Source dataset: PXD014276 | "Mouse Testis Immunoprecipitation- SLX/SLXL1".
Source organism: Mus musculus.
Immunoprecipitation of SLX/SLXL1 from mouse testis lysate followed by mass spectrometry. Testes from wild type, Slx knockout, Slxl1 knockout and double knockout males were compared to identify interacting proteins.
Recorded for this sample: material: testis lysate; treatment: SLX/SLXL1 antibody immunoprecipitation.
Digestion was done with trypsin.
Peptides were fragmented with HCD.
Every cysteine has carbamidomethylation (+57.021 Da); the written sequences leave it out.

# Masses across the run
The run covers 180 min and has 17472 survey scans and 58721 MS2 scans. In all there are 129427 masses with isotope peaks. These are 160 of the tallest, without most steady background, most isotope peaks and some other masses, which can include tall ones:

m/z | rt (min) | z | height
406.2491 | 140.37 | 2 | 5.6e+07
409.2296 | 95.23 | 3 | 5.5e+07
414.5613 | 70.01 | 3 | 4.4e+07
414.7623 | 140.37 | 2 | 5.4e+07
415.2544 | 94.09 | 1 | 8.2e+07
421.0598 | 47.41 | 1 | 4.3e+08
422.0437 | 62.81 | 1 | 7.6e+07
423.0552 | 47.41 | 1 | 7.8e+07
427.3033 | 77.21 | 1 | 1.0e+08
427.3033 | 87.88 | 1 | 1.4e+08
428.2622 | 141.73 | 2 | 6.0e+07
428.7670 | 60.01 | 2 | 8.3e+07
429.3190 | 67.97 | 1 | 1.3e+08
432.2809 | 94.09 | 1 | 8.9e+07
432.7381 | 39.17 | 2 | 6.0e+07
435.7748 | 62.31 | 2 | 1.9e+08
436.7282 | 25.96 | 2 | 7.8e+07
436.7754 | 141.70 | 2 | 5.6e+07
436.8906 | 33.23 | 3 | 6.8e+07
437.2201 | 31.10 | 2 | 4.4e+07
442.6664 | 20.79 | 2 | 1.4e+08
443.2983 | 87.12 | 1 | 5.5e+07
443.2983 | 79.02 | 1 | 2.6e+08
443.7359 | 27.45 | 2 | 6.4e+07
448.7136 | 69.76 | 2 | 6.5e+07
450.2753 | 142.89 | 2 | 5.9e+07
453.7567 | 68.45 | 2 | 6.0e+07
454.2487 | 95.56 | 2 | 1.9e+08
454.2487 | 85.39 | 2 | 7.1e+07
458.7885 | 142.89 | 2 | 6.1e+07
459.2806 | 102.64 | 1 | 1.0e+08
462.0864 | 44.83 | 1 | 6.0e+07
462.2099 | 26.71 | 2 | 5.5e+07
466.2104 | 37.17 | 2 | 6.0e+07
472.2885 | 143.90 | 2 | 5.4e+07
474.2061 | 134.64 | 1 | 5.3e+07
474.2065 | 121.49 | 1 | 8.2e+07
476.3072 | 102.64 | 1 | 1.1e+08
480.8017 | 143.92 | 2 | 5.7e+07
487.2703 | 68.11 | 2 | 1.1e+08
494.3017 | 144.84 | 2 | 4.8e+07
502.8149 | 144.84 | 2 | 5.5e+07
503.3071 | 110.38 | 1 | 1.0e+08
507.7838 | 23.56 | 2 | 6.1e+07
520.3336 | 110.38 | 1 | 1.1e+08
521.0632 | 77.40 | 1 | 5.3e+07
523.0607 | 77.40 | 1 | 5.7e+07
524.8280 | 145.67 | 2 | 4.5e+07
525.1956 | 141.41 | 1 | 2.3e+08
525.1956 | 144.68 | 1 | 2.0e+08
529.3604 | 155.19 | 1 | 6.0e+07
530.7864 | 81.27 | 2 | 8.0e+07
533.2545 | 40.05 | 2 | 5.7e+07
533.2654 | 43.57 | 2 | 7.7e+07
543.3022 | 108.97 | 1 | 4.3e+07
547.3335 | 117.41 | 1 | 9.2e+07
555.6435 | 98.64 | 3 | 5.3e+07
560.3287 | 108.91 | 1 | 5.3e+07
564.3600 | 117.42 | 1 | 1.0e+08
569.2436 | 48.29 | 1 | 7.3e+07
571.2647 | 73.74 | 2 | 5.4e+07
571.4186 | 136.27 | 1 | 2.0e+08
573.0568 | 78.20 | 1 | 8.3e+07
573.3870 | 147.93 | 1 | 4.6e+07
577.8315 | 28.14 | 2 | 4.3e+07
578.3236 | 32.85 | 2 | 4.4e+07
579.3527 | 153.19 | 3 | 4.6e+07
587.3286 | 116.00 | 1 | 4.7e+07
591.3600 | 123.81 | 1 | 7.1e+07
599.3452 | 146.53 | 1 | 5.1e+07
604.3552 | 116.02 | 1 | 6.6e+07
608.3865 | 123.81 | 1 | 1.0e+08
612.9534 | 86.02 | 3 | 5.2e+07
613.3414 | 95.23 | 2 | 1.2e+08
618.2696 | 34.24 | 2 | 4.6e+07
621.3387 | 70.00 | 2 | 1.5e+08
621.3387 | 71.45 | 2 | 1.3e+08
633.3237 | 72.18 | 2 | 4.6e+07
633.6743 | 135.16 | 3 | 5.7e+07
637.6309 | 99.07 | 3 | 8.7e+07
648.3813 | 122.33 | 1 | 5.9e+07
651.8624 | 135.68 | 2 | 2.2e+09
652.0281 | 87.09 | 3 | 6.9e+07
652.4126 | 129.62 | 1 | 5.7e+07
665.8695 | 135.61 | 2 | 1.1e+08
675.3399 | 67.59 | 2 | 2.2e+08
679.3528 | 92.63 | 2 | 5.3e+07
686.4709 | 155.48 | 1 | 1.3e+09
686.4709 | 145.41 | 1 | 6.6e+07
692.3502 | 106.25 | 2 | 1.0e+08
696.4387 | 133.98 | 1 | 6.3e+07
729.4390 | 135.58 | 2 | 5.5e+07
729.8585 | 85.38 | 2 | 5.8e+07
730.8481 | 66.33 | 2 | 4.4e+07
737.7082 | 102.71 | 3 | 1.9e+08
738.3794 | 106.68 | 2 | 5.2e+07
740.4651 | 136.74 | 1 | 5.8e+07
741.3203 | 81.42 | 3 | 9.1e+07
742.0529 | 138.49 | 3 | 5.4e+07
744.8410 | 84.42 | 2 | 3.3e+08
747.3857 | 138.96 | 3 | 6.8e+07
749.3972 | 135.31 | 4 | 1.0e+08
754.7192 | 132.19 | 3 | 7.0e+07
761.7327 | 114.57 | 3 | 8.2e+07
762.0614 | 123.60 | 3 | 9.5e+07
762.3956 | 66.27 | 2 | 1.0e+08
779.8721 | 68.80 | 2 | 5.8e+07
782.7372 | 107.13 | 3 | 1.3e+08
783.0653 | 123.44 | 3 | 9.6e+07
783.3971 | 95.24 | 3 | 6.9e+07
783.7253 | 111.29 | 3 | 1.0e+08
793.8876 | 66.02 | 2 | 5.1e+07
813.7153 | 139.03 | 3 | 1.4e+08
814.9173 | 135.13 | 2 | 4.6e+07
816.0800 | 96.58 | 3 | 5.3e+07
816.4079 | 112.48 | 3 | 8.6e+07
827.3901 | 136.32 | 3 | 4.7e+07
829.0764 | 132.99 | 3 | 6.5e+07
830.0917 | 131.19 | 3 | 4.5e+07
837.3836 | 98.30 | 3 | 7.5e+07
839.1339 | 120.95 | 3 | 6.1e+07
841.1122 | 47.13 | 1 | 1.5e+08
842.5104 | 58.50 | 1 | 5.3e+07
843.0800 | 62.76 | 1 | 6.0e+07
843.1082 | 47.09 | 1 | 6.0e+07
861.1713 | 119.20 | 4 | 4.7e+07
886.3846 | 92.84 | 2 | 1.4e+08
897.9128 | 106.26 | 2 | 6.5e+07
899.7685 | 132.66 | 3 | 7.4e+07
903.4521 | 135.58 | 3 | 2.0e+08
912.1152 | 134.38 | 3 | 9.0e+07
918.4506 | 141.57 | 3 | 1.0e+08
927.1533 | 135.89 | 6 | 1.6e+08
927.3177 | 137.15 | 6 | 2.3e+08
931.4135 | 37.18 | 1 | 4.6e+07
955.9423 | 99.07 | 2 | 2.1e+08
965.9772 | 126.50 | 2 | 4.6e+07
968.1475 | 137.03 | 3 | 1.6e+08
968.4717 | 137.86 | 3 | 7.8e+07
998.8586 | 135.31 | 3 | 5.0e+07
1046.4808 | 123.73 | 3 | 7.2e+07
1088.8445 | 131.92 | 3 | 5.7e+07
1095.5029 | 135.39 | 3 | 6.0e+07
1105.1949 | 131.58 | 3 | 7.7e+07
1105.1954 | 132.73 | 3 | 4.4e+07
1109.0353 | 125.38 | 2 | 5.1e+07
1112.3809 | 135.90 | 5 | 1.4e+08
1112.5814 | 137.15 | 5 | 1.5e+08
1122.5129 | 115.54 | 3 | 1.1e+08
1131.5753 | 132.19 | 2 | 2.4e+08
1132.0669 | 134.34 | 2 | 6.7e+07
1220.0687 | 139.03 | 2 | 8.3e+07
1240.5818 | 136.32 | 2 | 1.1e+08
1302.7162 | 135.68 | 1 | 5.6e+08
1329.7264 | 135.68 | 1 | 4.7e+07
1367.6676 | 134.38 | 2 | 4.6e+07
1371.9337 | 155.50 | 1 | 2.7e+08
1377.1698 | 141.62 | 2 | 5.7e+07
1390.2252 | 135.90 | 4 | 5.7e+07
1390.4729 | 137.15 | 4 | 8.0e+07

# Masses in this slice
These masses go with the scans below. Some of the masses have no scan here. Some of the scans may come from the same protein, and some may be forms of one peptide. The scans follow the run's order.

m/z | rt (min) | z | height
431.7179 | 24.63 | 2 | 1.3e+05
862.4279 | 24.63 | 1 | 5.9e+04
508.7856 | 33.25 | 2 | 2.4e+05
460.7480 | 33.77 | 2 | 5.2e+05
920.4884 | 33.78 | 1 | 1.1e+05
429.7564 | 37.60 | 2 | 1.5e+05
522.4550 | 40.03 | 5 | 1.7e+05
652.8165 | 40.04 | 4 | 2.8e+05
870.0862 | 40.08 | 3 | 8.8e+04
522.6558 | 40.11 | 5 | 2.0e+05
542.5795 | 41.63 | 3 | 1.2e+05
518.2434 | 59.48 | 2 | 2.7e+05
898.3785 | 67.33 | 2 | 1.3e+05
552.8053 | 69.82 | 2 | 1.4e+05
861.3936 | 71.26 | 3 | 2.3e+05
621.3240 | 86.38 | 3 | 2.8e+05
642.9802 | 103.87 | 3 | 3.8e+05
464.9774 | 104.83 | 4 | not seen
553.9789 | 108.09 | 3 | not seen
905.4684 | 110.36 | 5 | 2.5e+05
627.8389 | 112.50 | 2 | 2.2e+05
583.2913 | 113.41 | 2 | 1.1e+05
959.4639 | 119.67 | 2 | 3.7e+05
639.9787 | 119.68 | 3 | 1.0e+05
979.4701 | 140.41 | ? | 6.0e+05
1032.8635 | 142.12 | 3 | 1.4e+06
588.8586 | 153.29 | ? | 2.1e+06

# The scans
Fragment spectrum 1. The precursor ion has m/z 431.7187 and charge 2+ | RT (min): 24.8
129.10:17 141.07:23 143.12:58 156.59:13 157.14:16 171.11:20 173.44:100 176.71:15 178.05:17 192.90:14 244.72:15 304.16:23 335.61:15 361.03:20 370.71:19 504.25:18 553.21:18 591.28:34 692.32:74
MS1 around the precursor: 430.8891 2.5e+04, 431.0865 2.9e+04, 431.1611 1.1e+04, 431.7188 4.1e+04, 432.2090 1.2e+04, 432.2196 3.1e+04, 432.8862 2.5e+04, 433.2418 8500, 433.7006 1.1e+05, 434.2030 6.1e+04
Best candidate: AVTSAEER
Match confidence: 0.99
Source protein: A-kinase anchor protein 12 (Akap12, Q9WTQ5)
Peak identities: a_2 143.12; b_2 171.11; y_2 304.16; y_4 504.25; y_5 591.28; y_6 692.32

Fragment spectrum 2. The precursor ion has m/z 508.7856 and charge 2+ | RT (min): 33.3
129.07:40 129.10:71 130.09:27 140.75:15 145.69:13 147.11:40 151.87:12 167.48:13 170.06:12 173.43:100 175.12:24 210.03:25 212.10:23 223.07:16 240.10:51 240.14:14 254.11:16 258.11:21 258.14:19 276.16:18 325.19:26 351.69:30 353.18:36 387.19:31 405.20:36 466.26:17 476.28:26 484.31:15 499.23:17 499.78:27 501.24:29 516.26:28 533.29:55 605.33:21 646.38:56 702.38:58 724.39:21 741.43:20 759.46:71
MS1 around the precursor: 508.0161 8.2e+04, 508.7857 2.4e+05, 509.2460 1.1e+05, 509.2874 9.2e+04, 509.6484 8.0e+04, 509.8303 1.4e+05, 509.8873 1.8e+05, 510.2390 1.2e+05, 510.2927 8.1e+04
Best candidate: EQLLKEEK
Match confidence: 0.99
Source protein: Synaptonemal complex central element protein 1 (Syce1, Q9D495)
Peak identities: y_1-H2O 129.10; y_1-NH3 130.09; y_1 147.11; b_2-H2O 240.10; b_2 258.11; y_2-H2O 258.14; y_2 276.16; b_3-H2O 353.18; y_3-H2O 387.19; y_3 405.20; b_4-H2O 466.26; prec-H2O²⁺ 499.78; y_4-NH3 516.26; y_4 533.29; y_5 646.38; b_6-NH3 724.39; b_6 741.43; y_6 759.46

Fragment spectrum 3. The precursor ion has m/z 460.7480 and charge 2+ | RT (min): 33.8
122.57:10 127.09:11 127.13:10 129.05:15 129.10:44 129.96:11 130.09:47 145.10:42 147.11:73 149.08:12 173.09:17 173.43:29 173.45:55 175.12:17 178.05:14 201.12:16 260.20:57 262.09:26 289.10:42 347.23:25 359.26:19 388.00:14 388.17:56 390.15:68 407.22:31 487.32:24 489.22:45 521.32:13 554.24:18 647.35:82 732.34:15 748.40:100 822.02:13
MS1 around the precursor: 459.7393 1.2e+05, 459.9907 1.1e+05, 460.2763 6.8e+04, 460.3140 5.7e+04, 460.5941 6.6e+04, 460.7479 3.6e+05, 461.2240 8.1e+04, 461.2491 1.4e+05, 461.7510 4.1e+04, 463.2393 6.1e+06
Best candidate: ATTCQVIK
Match confidence: 0.99
Source protein: A-kinase anchor protein 12 (Akap12, Q9WTQ5)
Peak identities: y_1-H2O 129.10; y_1-NH3 130.09; a_2 145.10; y_1 147.11; b_2 173.09; y_2 260.20; internal TC 262.09; internal CQ 289.10; y_3 359.26; internal CQV 388.17; internal TCQ 390.15; y_4 487.32; internal TCQV 489.22; y_5 647.35; y_6 748.40

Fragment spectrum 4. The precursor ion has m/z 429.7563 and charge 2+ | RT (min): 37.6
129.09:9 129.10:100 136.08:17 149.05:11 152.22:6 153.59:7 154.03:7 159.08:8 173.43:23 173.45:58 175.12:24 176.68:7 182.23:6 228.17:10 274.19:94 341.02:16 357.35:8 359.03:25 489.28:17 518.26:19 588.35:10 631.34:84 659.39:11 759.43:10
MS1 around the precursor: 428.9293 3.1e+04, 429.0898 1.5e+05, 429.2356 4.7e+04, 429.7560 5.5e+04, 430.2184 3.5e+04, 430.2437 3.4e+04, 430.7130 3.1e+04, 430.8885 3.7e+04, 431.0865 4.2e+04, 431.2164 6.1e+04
Best candidate: VKLEDVR
Match confidence: 0.99
Source protein: Synaptonemal complex central element protein 1 (Syce1, Q9D495)
Peak identities: y_1 175.12; b_2 228.17; y_2 274.19; y_4 518.26; y_5 631.34; y_6 759.43

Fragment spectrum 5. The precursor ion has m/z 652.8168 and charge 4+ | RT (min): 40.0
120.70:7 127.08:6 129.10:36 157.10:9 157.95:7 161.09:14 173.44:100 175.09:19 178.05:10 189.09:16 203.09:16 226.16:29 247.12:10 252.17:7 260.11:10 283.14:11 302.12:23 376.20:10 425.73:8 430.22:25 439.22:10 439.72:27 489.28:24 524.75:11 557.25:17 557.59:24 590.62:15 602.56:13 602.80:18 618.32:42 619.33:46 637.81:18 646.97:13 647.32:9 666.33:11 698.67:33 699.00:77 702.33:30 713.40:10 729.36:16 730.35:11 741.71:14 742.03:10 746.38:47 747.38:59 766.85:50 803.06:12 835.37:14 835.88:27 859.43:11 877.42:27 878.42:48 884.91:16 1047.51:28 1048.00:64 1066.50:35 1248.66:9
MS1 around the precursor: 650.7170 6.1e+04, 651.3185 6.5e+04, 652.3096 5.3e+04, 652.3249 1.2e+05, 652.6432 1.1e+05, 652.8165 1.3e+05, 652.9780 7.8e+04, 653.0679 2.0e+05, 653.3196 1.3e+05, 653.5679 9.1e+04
Best candidate: MASPKPVEVHEETAQDQERPSSR
Match confidence: 0.90
Source protein: Synaptonemal complex central element protein 1 (Syce1, Q9D495)
Peak identities: a_2 175.09; b_2 203.09; y_7²⁺ 430.22; y_14³⁺ 557.25; y_14³⁺ M+1 557.59; y_11²⁺ 637.81; y_18³⁺ 698.67; y_18³⁺ M+1 699.00; y_12²⁺ 702.33; y_13²⁺ 766.85; y_14²⁺ 835.37; y_14²⁺ M+1 835.88; y_7 859.43; y_15²⁺ 884.91; y_18²⁺ 1047.51; y_18²⁺ M+1 1048.00

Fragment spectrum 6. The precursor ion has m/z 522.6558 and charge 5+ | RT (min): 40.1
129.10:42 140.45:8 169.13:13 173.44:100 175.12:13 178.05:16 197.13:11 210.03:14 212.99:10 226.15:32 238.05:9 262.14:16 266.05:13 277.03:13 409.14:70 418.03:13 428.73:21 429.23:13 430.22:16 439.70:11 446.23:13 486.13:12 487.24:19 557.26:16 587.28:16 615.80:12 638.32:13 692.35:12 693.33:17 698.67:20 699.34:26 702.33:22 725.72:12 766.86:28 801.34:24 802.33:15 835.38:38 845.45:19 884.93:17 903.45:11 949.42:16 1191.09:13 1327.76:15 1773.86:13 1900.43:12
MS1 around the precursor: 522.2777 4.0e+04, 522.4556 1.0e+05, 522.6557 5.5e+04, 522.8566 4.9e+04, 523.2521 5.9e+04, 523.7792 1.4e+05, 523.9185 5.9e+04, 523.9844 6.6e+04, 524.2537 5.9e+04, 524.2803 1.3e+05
Best candidate: MASPKPVEVHEETAQDQERPSSR via the M+1 peak
Match confidence: 0.90
Source protein: Synaptonemal complex central element protein 1 (Syce1, Q9D495)
Peak identities: y_1 175.12; y_7²⁺ 430.22; y_4 446.23; y_14³⁺ 557.26; y_10²⁺ 587.28; y_12-H2O²⁺ 693.33; y_18³⁺ 698.67; y_12²⁺ 702.33; y_13²⁺ 766.86; y_14²⁺ 835.38; y_15²⁺ 884.93; y_16²⁺ 949.42

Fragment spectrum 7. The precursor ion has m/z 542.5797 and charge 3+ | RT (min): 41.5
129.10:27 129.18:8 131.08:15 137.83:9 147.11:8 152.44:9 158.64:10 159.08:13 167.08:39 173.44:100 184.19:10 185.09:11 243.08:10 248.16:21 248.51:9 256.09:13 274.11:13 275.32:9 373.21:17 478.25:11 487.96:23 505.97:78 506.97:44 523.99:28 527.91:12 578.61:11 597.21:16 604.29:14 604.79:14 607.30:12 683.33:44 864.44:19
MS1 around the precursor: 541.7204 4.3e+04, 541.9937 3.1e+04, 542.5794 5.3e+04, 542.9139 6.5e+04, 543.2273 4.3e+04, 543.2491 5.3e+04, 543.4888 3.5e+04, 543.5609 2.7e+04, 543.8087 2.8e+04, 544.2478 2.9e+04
Best candidate: EMGTDVEKEETETK
Match confidence: 0.99
Source protein: A-kinase anchor protein 12 (Akap12, Q9WTQ5)
Peak identities: y_1-H2O 129.10; y_1 147.11; b_2-H2O 243.08; y_2 248.16; internal GTD-H2O 256.09; internal GTD 274.11; y_4 478.25; y_10²⁺ 604.29; y_10²⁺ M+1 604.79; y_5 607.30; y_12²⁺ 683.33; y_7 864.44

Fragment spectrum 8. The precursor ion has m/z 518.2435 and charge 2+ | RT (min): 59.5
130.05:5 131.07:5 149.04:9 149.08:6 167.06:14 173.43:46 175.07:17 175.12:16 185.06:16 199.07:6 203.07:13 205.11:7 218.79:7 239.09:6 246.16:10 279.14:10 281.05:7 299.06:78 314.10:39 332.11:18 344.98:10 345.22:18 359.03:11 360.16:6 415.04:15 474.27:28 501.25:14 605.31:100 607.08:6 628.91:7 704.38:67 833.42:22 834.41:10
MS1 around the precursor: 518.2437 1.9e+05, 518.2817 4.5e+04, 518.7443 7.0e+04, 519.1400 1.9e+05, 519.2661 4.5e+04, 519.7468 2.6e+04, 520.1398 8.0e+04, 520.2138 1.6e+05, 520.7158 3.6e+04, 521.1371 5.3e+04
Best candidate: DSEVMEVAR
Match confidence: 0.99
Source protein: A-kinase anchor protein 12 (Akap12, Q9WTQ5)
Peak identities: a_2 175.07; y_1 175.12; b_2-H2O 185.06; b_2 203.07; y_2 246.16; b_3-H2O 314.10; b_3 332.11; y_3 345.22; internal EVM 360.16; y_4 474.27; y_5 605.31; y_6 704.38; y_7 833.42

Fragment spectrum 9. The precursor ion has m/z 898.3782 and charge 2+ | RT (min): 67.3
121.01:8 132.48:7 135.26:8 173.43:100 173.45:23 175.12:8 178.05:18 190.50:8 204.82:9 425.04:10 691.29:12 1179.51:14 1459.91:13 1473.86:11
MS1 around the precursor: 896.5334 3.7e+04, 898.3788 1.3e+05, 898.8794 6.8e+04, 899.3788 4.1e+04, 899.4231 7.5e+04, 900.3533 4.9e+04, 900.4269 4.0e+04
Best candidate: LMEQDTCNLEEEER
Match confidence: 0.60
Source protein: Structural maintenance of chromosomes protein 5 (Smc5, Q8CG46), if the peptide is right
Peak identities: y_1 175.12; y_5 691.29; y_9 1179.51

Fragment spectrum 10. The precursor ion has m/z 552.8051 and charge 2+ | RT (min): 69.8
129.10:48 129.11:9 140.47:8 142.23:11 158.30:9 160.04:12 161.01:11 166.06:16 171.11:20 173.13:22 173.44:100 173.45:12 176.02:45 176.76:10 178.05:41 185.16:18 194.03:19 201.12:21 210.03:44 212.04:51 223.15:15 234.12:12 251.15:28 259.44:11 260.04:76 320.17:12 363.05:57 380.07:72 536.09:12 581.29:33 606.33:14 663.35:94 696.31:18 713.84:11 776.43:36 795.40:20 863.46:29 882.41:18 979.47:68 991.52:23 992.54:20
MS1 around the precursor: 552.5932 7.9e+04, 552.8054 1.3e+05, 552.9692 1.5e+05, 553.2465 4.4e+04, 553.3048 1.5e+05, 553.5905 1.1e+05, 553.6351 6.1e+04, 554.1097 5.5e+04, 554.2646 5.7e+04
Best candidate: LGASLGSLSSGR
Match confidence: 0.99
Source protein: Peroxisomal acyl-coenzyme A oxidase 3 (Acox3, Q9EPL9)
Peak identities: b_2 171.11; y_6 606.33; y_7 663.35; y_8 776.43; y_9 863.46; y_11 991.52

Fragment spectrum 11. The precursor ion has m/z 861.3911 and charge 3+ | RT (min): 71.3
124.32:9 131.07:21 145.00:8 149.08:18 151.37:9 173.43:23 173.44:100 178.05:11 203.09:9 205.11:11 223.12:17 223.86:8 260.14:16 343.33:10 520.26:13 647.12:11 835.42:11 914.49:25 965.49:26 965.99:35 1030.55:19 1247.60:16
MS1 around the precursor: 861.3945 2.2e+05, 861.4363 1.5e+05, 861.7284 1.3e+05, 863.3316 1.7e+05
Best candidate: unknown

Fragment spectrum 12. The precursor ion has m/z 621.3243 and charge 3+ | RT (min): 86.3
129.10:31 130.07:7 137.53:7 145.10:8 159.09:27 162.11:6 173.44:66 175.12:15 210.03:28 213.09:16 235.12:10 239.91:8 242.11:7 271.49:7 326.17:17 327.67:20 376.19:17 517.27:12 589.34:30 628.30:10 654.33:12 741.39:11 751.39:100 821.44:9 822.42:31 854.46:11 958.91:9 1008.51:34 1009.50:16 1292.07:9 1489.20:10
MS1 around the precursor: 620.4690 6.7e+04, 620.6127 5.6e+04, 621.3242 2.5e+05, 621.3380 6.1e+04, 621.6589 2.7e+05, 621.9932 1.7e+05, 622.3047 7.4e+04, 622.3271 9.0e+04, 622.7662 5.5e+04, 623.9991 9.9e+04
Best candidate: [+42.0106]-SGTKPDILWAPHQVDR
Match confidence: 0.99
Source protein: GATOR2 complex protein MIOS (Mios, Q8VE19)
Peak identities: W immonium 159.09; y_1 175.12; internal PD 213.09; internal PH 235.12; internal PDI 326.17; y_5²⁺ 327.67; y_6²⁺ 376.19; y_4 517.27; b_6 628.30; y_5 654.33; y_6 751.39; y_7 822.42; b_8 854.46; y_8 1008.51

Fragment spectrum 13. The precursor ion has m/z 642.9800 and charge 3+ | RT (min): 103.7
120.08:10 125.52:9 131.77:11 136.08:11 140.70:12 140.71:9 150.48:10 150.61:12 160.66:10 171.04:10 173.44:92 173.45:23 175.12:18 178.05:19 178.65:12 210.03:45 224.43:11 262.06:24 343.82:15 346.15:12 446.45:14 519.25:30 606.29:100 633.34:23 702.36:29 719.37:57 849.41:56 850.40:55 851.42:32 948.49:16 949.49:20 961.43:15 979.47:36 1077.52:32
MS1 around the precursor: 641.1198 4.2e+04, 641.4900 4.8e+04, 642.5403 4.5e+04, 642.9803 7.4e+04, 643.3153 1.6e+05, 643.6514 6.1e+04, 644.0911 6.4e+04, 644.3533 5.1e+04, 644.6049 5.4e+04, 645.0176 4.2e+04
Best candidate: HPEGIVSEVEMLSSQER
Match confidence: 0.99
Source protein: A-kinase anchor protein 12 (Akap12, Q9WTQ5)
Peak identities: y_1 175.12; b_3-H2O 346.15; y_4 519.25; y_5 606.29; b_6 633.34; b_7-H2O 702.36; y_6 719.37; b_8 849.41; y_7 850.40; b_9 948.49; y_8-H2O 961.43; y_8 979.47; b_10 1077.52

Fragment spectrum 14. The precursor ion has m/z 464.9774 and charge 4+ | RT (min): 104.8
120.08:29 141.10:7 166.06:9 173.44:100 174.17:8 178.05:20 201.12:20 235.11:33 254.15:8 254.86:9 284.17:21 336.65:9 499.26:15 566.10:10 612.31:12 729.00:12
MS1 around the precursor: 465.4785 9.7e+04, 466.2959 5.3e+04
Best candidate: LDFEEHLETLMSQHK
Match confidence: 0.60
Source protein: Synaptonemal complex central element protein 1 (Syce1, Q9D495), if the peptide is right
Peak identities: F immonium 120.08; a_2 201.12; y_2 284.17; y_4 499.26; y_10²⁺ 612.31

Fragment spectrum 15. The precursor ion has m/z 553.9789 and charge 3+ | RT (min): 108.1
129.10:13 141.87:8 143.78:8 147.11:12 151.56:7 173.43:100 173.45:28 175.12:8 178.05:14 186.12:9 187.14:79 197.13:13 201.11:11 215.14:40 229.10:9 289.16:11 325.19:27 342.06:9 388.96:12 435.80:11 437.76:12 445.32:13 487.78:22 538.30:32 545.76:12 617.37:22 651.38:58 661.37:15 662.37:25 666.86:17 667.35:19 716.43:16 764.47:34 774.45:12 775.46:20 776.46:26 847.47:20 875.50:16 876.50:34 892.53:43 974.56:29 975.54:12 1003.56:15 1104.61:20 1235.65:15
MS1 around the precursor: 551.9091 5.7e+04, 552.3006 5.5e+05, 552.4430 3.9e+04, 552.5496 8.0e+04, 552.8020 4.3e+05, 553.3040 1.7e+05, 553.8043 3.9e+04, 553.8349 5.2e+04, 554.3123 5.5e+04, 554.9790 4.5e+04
Best candidate: TLLPMTGVMVGDIGKK
Match confidence: 0.99
Source protein: Peroxisomal acyl-coenzyme A oxidase 3 (Acox3, Q9EPL9)
Peak identities: y_1-H2O 129.10; y_1 147.11; a_2 187.14; b_2-H2O 197.13; b_2 215.14; y_4 445.32; b_5-H2O 538.30; y_6 617.37; y_13²⁺ 666.86; y_13²⁺ M+1 667.35; y_7 716.43; y_8 847.47; y_10 1003.56; y_11 1104.61; y_12 1235.65

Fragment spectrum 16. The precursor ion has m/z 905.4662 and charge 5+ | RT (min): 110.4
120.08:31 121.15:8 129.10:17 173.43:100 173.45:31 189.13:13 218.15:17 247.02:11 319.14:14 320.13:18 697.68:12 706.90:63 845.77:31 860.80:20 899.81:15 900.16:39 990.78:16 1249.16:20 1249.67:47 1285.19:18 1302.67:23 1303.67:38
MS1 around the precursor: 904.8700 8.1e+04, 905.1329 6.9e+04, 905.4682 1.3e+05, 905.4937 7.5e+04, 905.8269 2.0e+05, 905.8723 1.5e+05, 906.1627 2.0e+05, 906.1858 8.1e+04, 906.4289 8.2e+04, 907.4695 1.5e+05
Best candidate: no reliable match

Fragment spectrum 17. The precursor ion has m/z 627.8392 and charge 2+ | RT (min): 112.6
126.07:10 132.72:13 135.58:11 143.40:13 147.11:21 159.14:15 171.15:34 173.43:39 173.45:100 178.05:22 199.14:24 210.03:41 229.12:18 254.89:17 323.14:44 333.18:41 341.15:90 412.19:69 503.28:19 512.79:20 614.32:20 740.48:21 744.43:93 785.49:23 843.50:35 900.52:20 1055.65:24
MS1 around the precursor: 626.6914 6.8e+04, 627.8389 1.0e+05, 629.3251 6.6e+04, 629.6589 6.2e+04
Best candidate: [-17.0265]-QTQAVLQAVADK
Match confidence: 0.99
Source protein: A-kinase anchor protein 12 (Akap12, Q9WTQ5)
Peak identities: y_1 147.11; b_3-H2O 323.14; y_3 333.18; b_3 341.15; b_4 412.19; y_5 503.28; y_10-H2O²⁺ 512.79; y_6-NH3 614.32; y_7 744.43; y_8 843.50

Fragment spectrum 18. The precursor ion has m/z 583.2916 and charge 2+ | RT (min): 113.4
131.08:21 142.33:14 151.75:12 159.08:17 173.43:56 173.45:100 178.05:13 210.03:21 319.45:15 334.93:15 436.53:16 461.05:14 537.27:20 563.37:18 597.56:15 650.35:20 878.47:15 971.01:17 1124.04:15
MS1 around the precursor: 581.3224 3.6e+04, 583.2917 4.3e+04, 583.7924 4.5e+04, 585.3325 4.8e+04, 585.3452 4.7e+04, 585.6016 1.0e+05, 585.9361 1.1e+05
Best candidate: SAEDLLDQFK
Match confidence: 0.90
Source protein: Cytoplasmic dynein 2 heavy chain 1 (Dync2h1, Q45VK7)
Peak identities: a_2 131.08; b_2 159.08; y_4 537.27; y_5 650.35; y_7 878.47

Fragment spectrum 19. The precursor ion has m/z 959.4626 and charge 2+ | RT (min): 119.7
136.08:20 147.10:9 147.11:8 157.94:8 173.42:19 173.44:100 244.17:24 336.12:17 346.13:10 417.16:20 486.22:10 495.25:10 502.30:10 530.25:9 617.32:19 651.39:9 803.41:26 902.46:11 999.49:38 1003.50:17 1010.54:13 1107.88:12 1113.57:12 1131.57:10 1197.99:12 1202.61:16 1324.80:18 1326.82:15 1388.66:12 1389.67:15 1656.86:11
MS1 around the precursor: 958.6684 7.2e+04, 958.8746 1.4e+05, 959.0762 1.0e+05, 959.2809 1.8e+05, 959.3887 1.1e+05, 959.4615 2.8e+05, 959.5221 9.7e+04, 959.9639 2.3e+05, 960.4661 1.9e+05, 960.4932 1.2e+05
Best candidate: ASEELGEAQTVWDNLQK
Match confidence: 0.99
Source protein: Synaptonemal complex central element protein 1 (Syce1, Q9D495)
Peak identities: y_1 147.11; b_4 417.16; y_4 502.30; b_5 530.25; y_5 617.32; y_6 803.41; y_7 902.46; y_9-H2O 1113.57; y_9 1131.57; y_10 1202.61; y_12 1388.66; y_12 M+1 1389.67

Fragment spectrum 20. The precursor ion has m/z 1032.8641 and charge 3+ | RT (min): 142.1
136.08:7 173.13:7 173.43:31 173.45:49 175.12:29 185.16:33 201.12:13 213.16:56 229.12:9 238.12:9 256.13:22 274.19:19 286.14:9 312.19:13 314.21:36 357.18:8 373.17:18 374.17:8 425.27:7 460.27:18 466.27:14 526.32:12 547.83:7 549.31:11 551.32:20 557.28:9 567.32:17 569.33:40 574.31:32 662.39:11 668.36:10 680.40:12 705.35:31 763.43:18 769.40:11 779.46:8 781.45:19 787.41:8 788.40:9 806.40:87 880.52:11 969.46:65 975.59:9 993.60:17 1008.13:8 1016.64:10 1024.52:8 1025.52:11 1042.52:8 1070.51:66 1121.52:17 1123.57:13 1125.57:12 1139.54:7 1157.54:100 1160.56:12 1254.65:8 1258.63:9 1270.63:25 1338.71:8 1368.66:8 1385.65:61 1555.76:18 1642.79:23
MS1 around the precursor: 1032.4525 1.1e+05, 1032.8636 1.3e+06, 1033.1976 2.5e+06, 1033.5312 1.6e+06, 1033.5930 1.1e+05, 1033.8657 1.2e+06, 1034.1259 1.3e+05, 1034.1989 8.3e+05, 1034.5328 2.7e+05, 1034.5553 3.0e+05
Best candidate: not identified

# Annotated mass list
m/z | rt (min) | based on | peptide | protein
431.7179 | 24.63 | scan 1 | AVTSAEER | Akap12
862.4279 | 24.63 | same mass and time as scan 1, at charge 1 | AVTSAEER | Akap12
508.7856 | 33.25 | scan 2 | EQLLKEEK | Syce1
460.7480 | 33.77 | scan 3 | ATTCQVIK | Akap12
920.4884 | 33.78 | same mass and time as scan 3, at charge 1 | ATTCQVIK | Akap12
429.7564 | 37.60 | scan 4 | VKLEDVR | Syce1
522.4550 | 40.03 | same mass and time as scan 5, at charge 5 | MASPKPVEVHEETAQDQERPSSR | Syce1
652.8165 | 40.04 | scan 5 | MASPKPVEVHEETAQDQERPSSR | Syce1
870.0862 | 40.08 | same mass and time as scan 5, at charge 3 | MASPKPVEVHEETAQDQERPSSR | Syce1
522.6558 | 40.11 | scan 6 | MASPKPVEVHEETAQDQERPSSR via the M+1 peak | Syce1
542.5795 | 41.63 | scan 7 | EMGTDVEKEETETK | Akap12
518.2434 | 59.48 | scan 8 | DSEVMEVAR | Akap12
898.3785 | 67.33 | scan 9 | LMEQDTCNLEEEER (uncertain) | Smc5, if the peptide is right
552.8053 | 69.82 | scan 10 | LGASLGSLSSGR | Acox3
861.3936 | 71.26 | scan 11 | unlabelled | -
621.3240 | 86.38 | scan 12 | [+42.0106]-SGTKPDILWAPHQVDR | Mios
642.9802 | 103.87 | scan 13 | HPEGIVSEVEMLSSQER | Akap12
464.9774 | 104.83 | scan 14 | LDFEEHLETLMSQHK (uncertain) | Syce1, if the peptide is right
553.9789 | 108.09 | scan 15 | TLLPMTGVMVGDIGKK | Acox3
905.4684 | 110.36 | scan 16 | unlabelled | -
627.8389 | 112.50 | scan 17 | [-17.0265]-QTQAVLQAVADK | Akap12
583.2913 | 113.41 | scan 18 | SAEDLLDQFK | Dync2h1
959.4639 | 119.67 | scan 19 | ASEELGEAQTVWDNLQK | Syce1
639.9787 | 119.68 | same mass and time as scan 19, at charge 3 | ASEELGEAQTVWDNLQK | Syce1
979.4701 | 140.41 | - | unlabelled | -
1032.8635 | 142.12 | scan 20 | unlabelled | -
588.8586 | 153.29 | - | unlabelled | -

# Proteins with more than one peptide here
- Scans 1, 3, 7, 8, 13 and 17: 6 peptides of A-kinase anchor protein 12 (Akap12, Q9WTQ5). These scans cover residues 476-492, 882-889, 1017-1028, 1110-1117, 1271-1279 and 1297-1310 of its 1684 residues.
- Scans 2, 4, 5, 6 and 19: 4 peptides of Synaptonemal complex central element protein 1 (Syce1, Q9D495). These scans cover residues 72-88, 195-202, 206-212 and 306-328 of its 329 residues. Scan 14 may belong here too.
- Scans 10 and 15: 2 peptides of Peroxisomal acyl-coenzyme A oxidase 3 (Acox3, Q9EPL9). These scans cover residues 235-250 and 297-308 of its 700 residues.